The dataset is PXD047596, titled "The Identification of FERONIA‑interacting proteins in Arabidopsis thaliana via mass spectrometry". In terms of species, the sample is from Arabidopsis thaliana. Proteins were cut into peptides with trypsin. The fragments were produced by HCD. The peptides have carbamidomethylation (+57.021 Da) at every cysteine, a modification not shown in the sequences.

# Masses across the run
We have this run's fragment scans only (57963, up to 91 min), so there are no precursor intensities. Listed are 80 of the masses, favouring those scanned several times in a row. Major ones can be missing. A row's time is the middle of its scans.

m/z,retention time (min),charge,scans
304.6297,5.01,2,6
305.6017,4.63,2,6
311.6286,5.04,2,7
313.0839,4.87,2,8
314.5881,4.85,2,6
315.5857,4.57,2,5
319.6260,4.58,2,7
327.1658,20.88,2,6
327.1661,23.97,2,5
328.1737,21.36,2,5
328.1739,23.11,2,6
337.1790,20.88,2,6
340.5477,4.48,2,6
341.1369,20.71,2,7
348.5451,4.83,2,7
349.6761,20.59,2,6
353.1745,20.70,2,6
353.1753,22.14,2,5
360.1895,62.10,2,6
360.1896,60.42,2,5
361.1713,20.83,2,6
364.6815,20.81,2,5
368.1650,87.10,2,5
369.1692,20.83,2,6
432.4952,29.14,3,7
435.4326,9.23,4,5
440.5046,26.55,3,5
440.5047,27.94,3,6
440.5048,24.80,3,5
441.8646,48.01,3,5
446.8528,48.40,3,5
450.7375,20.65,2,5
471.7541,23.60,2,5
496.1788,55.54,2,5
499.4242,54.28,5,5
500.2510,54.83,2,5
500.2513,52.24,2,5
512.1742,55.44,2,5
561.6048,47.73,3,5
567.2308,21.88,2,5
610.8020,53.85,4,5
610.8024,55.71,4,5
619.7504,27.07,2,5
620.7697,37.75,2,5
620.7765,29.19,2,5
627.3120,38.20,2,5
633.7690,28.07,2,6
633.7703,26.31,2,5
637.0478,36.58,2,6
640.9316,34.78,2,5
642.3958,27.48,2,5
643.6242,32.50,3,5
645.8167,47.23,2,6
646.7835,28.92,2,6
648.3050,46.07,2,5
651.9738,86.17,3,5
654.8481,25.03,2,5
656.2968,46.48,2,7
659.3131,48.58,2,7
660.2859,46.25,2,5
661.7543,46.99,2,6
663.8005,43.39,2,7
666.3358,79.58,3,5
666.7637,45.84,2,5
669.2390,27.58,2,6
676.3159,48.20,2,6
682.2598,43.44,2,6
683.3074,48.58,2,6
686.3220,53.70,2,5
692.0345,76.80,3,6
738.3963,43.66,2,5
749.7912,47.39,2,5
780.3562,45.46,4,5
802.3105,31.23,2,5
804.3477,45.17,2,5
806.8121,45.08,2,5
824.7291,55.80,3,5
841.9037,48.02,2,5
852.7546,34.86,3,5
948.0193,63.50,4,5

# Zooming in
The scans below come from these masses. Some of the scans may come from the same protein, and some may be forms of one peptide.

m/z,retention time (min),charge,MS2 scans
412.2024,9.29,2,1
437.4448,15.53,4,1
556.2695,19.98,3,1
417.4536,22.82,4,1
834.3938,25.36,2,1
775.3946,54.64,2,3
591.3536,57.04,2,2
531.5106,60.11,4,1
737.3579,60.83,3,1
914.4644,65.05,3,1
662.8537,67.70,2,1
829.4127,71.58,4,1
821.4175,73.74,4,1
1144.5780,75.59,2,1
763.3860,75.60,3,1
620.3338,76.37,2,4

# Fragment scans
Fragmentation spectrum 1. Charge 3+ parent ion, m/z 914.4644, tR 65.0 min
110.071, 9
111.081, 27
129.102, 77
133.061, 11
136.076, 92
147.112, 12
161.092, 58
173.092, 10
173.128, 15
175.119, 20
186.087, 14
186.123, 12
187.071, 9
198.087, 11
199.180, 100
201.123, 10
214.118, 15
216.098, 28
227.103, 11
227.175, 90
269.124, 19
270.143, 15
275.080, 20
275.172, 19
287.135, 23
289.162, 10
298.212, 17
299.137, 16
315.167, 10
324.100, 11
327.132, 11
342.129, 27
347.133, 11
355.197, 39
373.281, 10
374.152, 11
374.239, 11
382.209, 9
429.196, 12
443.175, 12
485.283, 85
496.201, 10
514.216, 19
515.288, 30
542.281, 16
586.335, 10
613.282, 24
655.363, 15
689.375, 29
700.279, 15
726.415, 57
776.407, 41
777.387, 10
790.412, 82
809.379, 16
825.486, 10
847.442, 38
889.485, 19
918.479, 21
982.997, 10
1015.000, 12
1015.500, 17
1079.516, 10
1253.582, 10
What each peak is: y1 147.112 | y3 275.172 | y4 374.239 | y8 790.412 | y9 889.485 | y20(2+) 1015.000 | y21(2+) 1079.516 | b2 227.175 | b3 298.212 | y1-H2O 129.102 | y2-NH3 201.123 | y8-CH4SO 726.415 | y9-CH4SO 825.486 | y20-CH4SO(2+) 982.997 | a2 199.180 | int. ANT-H2O 269.124 | int. PAT 270.143 | int. ANT 287.135 | int. GEEL 429.196 | Imm-H 110.071 | y20(2+)+i 1015.500
Best candidate: ILANTAESGEELTADSHLVPATM(+15.99)VGAK 90%

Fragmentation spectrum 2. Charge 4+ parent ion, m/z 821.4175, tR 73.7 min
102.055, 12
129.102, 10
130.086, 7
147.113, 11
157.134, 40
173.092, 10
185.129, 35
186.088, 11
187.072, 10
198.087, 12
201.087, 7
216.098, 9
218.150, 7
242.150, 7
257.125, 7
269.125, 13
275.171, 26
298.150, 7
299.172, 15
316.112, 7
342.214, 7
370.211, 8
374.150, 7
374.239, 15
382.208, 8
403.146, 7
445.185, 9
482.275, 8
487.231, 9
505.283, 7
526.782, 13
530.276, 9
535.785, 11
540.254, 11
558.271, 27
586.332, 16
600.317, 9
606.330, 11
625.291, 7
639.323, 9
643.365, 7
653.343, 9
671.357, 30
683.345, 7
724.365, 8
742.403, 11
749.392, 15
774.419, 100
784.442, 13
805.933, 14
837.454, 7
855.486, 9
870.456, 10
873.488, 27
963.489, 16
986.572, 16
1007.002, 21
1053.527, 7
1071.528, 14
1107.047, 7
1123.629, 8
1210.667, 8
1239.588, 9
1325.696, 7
Compared with scan 1, the neutral mass is about 541.27 Da heavier. The peaks in common include that scan's y1, y3 and y4.
What each peak is: y1 147.113 | y2 218.150 | y3 275.171 | y4 374.239 | y5 505.283 | y6 606.330 | y8 774.419 | y9 873.488 | y10 986.572 | y11 1123.629 | y12 1210.667 | y13 1325.696 | y15(2+) 749.392 | y16(2+) 805.933 | y17(2+) 870.456 | y19(2+) 963.489 | y20(2+) 1007.002 | y21(2+) 1071.528 | y22(2+) 1107.047 | b2 185.129 | b3 242.150 | b4 299.172 | b5 370.211 | b7 558.271 | b8 671.357 | b9 784.442 | b10 855.486 | y1-H2O 129.102 | y1-NH3 130.086 | b7-H2O 540.254 | b8-H2O 653.343 | a2 157.134 | a5 342.214 | a7 530.276 | a8 643.365 | int. TA 173.092 | int. AN 186.088 | int. GE 187.072 | int. NT-H2O 198.087 | int. AE 201.087 | int. NT 216.098 | int. AGGA 257.125 | int. GEE 316.112 | int. ESGE 403.146 | Imm-E 102.055
Best candidate: LAGGAGMILANTAESGEELTADSHLVPATMVGAK 99%

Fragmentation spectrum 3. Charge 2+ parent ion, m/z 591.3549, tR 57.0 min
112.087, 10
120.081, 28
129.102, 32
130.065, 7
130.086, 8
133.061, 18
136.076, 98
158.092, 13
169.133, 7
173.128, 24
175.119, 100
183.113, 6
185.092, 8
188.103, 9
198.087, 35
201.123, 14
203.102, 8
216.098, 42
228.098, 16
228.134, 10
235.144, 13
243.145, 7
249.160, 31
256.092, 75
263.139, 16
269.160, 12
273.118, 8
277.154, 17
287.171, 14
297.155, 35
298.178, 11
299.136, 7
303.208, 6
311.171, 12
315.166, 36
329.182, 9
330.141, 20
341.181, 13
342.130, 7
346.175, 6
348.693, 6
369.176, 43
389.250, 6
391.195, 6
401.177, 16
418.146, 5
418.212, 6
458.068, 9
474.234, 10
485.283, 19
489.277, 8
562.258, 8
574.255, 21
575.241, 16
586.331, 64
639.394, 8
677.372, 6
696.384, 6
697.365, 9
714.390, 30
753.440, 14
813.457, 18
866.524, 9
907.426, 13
What each peak is: y1 175.119 | y3 389.250 | y5 639.394 | y6 753.440 | y7 866.524 | b2 203.102 | y1-NH3 158.092 | b2-H2O 185.092 | b3-H2O 298.178 | Imm-R-NH3 112.087
Best candidate: TTLLNHILTR 90%

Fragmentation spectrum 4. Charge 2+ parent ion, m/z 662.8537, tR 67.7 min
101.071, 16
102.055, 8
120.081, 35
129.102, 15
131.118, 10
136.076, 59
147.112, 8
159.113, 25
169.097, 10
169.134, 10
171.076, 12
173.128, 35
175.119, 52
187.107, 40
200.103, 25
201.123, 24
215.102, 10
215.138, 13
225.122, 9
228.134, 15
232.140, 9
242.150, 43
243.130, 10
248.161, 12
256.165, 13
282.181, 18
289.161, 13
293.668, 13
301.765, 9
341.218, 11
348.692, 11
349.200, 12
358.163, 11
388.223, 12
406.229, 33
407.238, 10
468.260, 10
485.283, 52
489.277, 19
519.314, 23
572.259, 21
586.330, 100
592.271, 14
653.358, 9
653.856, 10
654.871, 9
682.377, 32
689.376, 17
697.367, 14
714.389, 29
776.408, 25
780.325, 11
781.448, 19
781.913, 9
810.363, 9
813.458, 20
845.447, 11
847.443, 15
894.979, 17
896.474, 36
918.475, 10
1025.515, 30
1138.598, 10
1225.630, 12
What each peak is: y1 147.112 | y2 248.161 | y4 406.229 | y5 519.314 | y6 682.377 | y7 781.448 | y8 896.474 | y9 1025.515 | y10 1138.598 | y11 1225.630 | b2 187.107 | y1-H2O 129.102 | y4-H2O 388.223 | b2-H2O 169.097 | b3-H2O 282.181 | a2 159.113 | int. LED 358.163 | Imm-E 102.055 | Imm-Y 136.076
Best candidate: VSLEDVYLGTTK 99%

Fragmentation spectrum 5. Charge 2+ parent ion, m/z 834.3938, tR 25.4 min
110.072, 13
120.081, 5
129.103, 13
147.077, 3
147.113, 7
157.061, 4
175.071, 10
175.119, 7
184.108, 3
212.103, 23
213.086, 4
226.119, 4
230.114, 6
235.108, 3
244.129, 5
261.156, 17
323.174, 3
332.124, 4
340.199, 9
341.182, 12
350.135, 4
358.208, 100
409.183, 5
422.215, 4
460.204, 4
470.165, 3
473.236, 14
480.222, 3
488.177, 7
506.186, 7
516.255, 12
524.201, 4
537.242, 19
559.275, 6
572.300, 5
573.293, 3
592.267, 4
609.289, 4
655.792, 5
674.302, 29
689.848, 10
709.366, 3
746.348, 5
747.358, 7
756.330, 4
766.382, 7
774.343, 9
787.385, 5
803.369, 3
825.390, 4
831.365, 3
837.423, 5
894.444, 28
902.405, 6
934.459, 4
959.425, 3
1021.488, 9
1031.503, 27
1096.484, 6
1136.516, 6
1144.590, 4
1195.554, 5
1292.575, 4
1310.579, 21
What each peak is: y1 147.113 | y2 261.156 | y3 358.208 | y4 473.236 | y5 572.300 | y6 709.366 | y7 766.382 | y8 837.423 | y9 894.444 | y10 1031.503 | y10(2+) 516.255 | y11 1144.590 | y13(2+) 689.848 | y14(2+) 747.358 | b2 175.071 | b5 524.201 | b7 774.343 | b8 831.365 | b9 902.405 | b10 959.425 | b11 1096.484 | b12 1195.554 | b13 1310.579 | b13(2+) 655.792 | y1-H2O 129.103 | y2-NH3 244.129 | y3-H2O 340.199 | y3-NH3 341.182 | b2-H2O 157.061 | b5-H2O 506.186 | b7-H2O 756.330 | b13-H2O 1292.575 | a2 147.077 | a7 746.348 | a8 803.369 | prec-H2O(2+) 825.390 | int. PN-CO 184.108 | int. PN 212.103 | int. DP 213.086 | int. SF 235.108 | int. N(+0.98)SF-H2O 332.124 | int. N(+0.98)SF 350.135 | int. GHVD 409.183 | Imm-H 110.072 | Imm-F 120.081
Best candidate: SSN(+0.98)SFIHGAGHVDPNK 99%

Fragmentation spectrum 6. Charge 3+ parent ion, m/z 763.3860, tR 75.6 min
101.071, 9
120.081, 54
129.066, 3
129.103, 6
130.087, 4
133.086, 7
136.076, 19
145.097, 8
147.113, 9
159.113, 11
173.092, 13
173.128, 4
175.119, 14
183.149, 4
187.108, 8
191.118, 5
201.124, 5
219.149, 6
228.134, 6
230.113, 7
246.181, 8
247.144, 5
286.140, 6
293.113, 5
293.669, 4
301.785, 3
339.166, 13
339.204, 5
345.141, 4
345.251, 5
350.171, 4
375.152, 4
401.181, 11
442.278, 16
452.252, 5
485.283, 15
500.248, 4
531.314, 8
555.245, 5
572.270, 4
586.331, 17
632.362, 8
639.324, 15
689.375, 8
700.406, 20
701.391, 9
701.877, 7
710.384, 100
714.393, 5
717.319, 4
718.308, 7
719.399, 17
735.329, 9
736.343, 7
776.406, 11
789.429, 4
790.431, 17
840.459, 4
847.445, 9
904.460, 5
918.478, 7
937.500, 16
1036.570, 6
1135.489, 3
What each peak is: y1 147.113 | y2 246.181 | y3 345.251 | y3(2+) 173.128 | y5 531.314 | y6 632.362 | y7 719.399 | y8 790.431 | y9 937.500 | y10 1036.570 | b2 173.092 | b3 230.113 | b4 345.141 | b6 572.270 | b7 735.329 | y1-H2O 129.103 | y1-NH3 130.087 | b6-NH3 555.245 | b7-H2O 717.319 | b7-NH3 718.308 | a2 145.097 | int. GDL 286.140 | int. STGE 375.152 | Imm-F 120.081 | Imm-Y 136.076
Best candidate: TAGDLNYPSFSVVFASTGEVVK 99%
Further peaks fit a co-eluting peptide: SVYEPLQTGLIAIDSM(+15.99)IPIGR/3 at m/z 763.74, with y1 175.119 | b2 187.108 | b3 350.171 | y4 442.278 | y7 789.429 | y8 904.460

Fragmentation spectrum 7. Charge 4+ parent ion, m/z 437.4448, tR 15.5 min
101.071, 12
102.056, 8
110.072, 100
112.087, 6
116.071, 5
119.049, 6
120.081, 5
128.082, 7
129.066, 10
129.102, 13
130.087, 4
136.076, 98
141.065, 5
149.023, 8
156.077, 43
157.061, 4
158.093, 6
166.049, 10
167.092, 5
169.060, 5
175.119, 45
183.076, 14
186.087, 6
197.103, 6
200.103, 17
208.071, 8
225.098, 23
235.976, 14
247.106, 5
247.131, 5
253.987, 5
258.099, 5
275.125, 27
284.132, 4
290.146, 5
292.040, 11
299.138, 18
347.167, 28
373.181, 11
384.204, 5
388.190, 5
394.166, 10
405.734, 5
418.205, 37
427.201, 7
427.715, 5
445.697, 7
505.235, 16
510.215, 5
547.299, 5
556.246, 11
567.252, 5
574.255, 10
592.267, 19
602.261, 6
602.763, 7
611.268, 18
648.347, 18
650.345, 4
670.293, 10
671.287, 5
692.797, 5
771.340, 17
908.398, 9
What each peak is: y1 175.119 | y2 290.146 | y3 427.201 | y4 556.246 | y4(3+) 186.087 | y6 670.293 | y7 771.340 | y8 908.398 | y11(2+) 611.268 | y12(2+) 692.797 | b2 200.103 | y1-NH3 158.093 | y8-H2O(2+) 445.697 | y9-NH3(2+) 510.215 | y10-NH3(2+) 574.255 | y11-H2O(2+) 602.261 | y11-NH3(2+) 602.763 | b2-NH3 183.076 | Imm-Q 101.071 | Imm-E 102.056 | Imm-H 110.072 | Imm-R-NH3 112.087 | Imm-Y 136.076
Best candidate: AQYYGQQHTGGEHDR 99%

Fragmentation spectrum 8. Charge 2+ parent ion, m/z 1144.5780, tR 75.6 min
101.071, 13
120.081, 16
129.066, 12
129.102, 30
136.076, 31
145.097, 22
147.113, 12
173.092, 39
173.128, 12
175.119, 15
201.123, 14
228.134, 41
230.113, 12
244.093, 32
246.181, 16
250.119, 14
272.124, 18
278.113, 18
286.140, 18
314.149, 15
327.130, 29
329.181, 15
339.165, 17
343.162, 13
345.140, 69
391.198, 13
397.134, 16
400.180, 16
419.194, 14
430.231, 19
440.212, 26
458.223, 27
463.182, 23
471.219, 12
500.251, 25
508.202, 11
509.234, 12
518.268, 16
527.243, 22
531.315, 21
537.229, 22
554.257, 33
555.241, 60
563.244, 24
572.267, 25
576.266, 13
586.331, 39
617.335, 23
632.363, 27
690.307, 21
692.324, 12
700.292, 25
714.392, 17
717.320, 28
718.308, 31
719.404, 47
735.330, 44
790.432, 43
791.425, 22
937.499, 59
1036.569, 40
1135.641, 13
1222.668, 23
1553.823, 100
Same neutral mass as scan 6, at another charge and at about the same time. Recurring here: scan 6's b7, y1, y2, y5, y6, y8, y9 and y10.
What each peak is: y1 147.113 | y2 246.181 | y5 531.315 | y6 632.363 | y8 790.432 | y9 937.499 | y10 1036.569 | y11 1135.641 | y12 1222.668 | y15 1553.823 | b2 173.092 | b3 230.113 | b4 345.140 | b5 458.223 | b6 572.267 | b7 735.330 | y1-H2O 129.102 | b4-H2O 327.130 | b5-H2O 440.212 | b6-H2O 554.257 | b6-NH3 555.241 | b7-H2O 717.320 | b7-NH3 718.308 | a2 145.097 | a5 430.231 | int. AG-CO 101.071 | int. AG 129.066 | int. LN 228.134 | int. AGD 244.093 | int. NY-CO 250.119 | int. NY 278.113 | int. GDL 286.140 | int. DLN 343.162 | int. LNY 391.198 | int. GDLN 400.180 | int. PSFS 419.194 | Imm-F 120.081 | Imm-Y 136.076
Best candidate: TAGDLNYPSFSVVFASTGEVVK 99%

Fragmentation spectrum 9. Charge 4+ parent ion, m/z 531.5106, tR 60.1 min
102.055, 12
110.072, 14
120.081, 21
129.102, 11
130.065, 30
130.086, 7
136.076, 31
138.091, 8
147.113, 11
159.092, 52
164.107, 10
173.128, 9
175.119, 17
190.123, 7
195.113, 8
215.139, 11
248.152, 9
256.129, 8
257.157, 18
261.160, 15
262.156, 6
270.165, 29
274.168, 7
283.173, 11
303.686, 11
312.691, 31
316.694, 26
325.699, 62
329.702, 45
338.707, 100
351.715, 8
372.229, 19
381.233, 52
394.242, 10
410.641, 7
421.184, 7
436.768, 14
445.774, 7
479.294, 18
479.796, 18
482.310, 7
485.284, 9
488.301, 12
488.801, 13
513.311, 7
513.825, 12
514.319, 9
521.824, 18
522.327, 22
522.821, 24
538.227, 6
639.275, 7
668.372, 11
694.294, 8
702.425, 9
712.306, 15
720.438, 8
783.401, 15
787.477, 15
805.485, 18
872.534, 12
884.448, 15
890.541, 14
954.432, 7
What each peak is: y1 147.113 | y3(2+) 173.128 | y4 482.310 | y6 668.372 | y7 783.401 | y8 884.448 | y1-H2O 129.102 | y1-NH3 130.086 | Imm-E 102.055 | Imm-H 110.072 | Imm-F 120.081 | Imm-W 159.092
Best candidate: VPGHEFGSIEWTDGEHVVK 90%

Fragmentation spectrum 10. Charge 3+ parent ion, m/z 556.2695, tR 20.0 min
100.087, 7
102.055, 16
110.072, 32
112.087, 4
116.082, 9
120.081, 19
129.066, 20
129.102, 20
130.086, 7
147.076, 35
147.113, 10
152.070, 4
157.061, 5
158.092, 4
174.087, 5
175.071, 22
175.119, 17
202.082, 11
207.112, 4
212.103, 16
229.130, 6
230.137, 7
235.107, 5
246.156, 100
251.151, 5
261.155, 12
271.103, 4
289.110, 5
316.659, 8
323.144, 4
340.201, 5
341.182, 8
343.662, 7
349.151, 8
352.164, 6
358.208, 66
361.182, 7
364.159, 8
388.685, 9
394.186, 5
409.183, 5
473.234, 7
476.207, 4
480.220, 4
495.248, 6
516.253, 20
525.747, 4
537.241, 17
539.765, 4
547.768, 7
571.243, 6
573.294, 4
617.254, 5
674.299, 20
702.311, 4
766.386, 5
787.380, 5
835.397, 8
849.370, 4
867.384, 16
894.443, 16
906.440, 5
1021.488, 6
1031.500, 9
Relative to scan 5, the neutral mass is about 0.99 Da lighter. Shared peaks include scan 5's y1, y2, y3, y4, y7, y9, y10 and y10(2+).
What each peak is: y1 147.113 | y2 261.155 | y3 358.208 | y4 473.234 | y7 766.386 | y9 894.443 | y10 1031.500 | y10(2+) 516.253 | b2 175.071 | b3 289.110 | y1-H2O 129.102 | y1-NH3 130.086 | y3-NH3 341.182 | b2-H2O 157.061 | b3-H2O 271.103 | a2 147.076 | int. HGAG 323.144 | int. NSF 349.151 | int. HVD 352.164 | int. GHVD 409.183 | Imm-H 110.072 | Imm-F 120.081
Best candidate: SSNSFIHGAGHVDPNK 99%

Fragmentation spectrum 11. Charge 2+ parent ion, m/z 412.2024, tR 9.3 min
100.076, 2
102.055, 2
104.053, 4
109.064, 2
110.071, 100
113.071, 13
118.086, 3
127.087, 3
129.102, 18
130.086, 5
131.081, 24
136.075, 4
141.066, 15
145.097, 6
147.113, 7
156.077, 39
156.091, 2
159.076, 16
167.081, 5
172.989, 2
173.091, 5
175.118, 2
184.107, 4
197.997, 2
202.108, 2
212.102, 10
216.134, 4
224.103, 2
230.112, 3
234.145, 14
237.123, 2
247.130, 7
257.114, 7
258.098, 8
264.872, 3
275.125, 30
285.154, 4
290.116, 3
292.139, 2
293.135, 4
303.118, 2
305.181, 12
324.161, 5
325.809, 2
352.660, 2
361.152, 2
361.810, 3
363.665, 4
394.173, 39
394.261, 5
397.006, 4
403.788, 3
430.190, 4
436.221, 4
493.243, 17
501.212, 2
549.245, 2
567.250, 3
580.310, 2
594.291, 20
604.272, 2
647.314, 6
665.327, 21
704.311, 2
What each peak is: y1 147.113 | y2 234.145 | y3 305.181 | y4 436.221 | y5 493.243 | y6 594.291 | y7 665.327 | b2 159.076 | b3 230.112 | y1-H2O 129.102 | y1-NH3 130.086 | y2-H2O 216.134 | y7-H2O 647.314 | y7-H2O(2+) 324.161 | b2-H2O 141.066 | b3-H2O 212.102 | b6-H2O 501.212 | a2 131.081 | int. TGM 290.116 | int. ATGM 361.152 | Imm-M 104.053
Best candidate: GTATGMASK 99%

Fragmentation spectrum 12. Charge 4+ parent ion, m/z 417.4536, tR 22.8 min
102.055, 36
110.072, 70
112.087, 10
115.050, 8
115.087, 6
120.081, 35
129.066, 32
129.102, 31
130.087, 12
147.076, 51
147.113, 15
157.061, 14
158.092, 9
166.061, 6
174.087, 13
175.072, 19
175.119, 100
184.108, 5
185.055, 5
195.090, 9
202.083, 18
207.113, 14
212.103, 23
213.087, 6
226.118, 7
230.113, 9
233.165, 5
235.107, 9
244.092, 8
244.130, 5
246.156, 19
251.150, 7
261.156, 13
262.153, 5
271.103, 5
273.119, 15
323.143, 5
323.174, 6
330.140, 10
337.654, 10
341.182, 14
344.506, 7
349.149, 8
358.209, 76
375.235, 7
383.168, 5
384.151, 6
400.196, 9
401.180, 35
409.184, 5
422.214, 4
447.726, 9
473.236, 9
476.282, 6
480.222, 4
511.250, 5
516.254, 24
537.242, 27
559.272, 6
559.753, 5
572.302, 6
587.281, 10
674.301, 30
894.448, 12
The same neutral mass as scan 10, in a different charge state, but 3 min later. Recurring here: that scan's b2, y1, y2, y3, y4, y9 and y10(2+).
What each peak is: y1 147.113 | y2 261.156 | y3 358.209 | y4 473.236 | y5 572.302 | y9 894.448 | y9(2+) 447.726 | y10(2+) 516.254 | y10(3+) 344.506 | b2 175.072 | y1-H2O 129.102 | y1-NH3 130.087 | y2-NH3 244.130 | y3-NH3 341.182 | b2-H2O 157.061 | b3-H2O 271.103 | a2 147.076 | int. NSF 349.149 | int. GHVD 409.184 | Imm-H 110.072 | Imm-F 120.081
Best candidate: SSNSFIHGAGHVDPNK 99%

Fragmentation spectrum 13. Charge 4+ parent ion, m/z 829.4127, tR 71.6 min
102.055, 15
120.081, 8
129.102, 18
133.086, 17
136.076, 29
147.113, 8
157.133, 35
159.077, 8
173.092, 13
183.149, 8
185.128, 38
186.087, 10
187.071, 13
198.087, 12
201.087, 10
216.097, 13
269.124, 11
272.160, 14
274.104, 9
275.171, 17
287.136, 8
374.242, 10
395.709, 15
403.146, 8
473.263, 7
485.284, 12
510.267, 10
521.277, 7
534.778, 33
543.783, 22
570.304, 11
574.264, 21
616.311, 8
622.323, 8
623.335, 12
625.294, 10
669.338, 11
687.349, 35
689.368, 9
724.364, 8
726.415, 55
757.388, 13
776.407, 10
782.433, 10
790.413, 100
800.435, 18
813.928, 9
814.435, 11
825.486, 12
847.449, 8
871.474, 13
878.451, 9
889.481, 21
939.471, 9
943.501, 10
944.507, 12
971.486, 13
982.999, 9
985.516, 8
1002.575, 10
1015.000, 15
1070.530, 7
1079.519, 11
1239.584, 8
Compared with scan 2, this peptide measures about 31.98 Da heavier. Recurring here: scan 2's b2, y1, y3 and y4.
What each peak is: y1 147.113 | y3 275.171 | y4 374.242 | y5 521.277 | y6 622.323 | y8 790.413 | y8(2+) 395.709 | y9 889.481 | y10 1002.575 | y15(2+) 757.388 | y16(2+) 813.928 | y17(2+) 878.451 | y19(2+) 971.486 | y20(2+) 1015.000 | y21(2+) 1079.519 | b2 185.128 | b7 574.264 | b8 687.349 | b9 800.435 | b10 871.474 | b11 985.516 | y1-H2O 129.102 | y8-CH4SO 726.415 | y9-CH4SO 825.486 | y20-CH4SO(2+) 982.999 | b7-CH4SO 510.267 | b8-H2O 669.338 | a2 157.133 | int. GE-CO 159.077 | int. TA 173.092 | int. AN 186.087 | int. GE 187.071 | int. NT-H2O 198.087 | int. AE 201.087 | int. NT 216.097 | int. ANT-H2O 269.124 | int. ESG 274.104 | int. ANT 287.136 | int. ESGE 403.146 | Imm-E 102.055 | y16(2+)+i 814.435
Best candidate: LAGGAGM(+15.99)ILANTAESGEELTADSHLVPATM(+15.99)VGAK 99%

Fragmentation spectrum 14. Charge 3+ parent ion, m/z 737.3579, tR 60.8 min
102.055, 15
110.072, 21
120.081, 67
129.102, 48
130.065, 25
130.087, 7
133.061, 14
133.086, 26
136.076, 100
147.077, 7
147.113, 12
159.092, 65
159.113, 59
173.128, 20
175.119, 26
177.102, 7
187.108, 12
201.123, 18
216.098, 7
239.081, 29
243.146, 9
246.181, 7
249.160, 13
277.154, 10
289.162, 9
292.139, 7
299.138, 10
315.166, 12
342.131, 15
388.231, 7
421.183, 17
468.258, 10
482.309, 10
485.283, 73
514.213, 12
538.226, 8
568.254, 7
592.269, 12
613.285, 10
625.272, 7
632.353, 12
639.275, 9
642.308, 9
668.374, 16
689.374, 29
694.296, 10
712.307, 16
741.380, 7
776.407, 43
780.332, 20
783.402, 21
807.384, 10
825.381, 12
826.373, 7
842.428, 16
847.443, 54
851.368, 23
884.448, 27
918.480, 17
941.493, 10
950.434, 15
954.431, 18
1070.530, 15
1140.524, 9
Compared with scan 9, this peptide measures about 87.04 Da heavier. Recurring here: scan 9's y1, y3(2+), y4, y6, y7 and y8.
What each peak is: y1 147.113 | y2 246.181 | y3(2+) 173.128 | y4 482.309 | y6 668.374 | y7 783.402 | y8 884.448 | y9 1070.530 | b2 187.108 | b11 1140.524 | y1-H2O 129.102 | y1-NH3 130.087 | a2 159.113 | int. PGH 292.139 | int. PGHE 421.183 | int. PGHEF 568.254 | int. PGHEFG 625.272 | Imm-E 102.055 | Imm-H 110.072 | Imm-F 120.081 | Imm-W 159.092
Best candidate: SVPGHEFGSIEWTDGEHVVK 90%

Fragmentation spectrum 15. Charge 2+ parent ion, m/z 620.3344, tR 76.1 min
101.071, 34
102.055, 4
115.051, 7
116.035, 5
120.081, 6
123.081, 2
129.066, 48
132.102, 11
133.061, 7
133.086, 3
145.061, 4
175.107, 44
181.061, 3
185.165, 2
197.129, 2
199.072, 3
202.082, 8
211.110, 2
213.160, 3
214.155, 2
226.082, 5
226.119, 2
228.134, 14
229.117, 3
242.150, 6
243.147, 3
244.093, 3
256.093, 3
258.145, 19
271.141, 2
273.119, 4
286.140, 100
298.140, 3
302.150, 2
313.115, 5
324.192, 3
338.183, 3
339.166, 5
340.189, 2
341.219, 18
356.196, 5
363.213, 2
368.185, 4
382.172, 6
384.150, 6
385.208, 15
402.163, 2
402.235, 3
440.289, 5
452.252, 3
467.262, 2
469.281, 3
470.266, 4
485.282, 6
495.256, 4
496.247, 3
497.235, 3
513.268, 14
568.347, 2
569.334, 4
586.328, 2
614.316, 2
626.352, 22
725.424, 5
What each peak is: -
Best candidate: not identified

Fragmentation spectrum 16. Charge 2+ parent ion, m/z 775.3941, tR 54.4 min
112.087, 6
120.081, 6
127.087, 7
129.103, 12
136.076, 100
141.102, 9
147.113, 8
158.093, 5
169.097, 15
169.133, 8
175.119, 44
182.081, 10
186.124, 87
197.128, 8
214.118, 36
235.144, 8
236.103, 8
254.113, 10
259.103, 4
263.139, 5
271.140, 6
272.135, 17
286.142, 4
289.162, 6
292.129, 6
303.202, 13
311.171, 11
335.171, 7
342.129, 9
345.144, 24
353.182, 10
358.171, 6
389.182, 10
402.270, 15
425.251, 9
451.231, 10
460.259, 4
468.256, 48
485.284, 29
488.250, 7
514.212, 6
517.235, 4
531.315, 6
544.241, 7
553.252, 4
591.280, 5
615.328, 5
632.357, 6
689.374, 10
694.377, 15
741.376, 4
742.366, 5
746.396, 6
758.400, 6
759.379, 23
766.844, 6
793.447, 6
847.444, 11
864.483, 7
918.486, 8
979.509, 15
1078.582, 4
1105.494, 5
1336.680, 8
What each peak is: y1 147.113 | y3 303.202 | y4 402.270 | y5 531.315 | y6 694.377 | y7 793.447 | y8 864.483 | y9 979.509 | y10 1078.582 | y13 1336.680 | b2 214.118 | b3 271.140 | b4 358.171 | y1-H2O 129.103 | b3-NH3 254.113 | a2 186.124 | int. VY-CO 235.144 | int. GSN 259.103 | int. VY 263.139 | int. VDA 286.142 | Imm-Y 136.076
Best candidate: NVGSNVDAVYEVGVK 99%

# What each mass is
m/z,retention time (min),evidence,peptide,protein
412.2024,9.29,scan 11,GTATGMASK,SBT1.4
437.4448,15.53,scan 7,AQYYGQQHTGGEHDR,At4g25140
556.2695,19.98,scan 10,SSNSFIHGAGHVDPNK,SBT1.4
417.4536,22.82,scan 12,SSNSFIHGAGHVDPNK,SBT1.4
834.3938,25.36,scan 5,SSN(+0.98)SFIHGAGHVDPNK,SBT1.4
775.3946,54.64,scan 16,NVGSNVDAVYEVGVK,SBT1.4
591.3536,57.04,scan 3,TTLLNHILTR,CobW C-terminal domain-containing protein (A0A654ESB2)
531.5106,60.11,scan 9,VPGHEFGSIEWTDGEHVVK,SBT1.4
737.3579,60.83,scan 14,SVPGHEFGSIEWTDGEHVVK,SBT1.4
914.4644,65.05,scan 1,ILANTAESGEELTADSHLVPATM(+15.99)VGAK,SBT1.4
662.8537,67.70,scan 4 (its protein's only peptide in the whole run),VSLEDVYLGTTK,ATJ2 (rests on one peptide)
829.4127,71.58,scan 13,LAGGAGM(+15.99)ILANTAESGEELTADSHLVPATM(+15.99)VGAK,SBT1.4
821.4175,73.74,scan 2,LAGGAGMILANTAESGEELTADSHLVPATMVGAK,SBT1.4
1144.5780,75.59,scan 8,TAGDLNYPSFSVVFASTGEVVK,SBT1.4
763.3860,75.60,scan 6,TAGDLNYPSFSVVFASTGEVVK,SBT1.4
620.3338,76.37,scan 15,unknown,-

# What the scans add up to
- Scans 1, 2, 5, 6, 8, 9, 10, 11, 12, 13, 14 and 16: 8 peptides of Subtilisin-like protease SBT1.4 (SBT1.4, Q9LVJ1). These scans cover residues 241-249, 422-455, 597-612, 661-682, 689-703 and 743-762 of its 777 residues.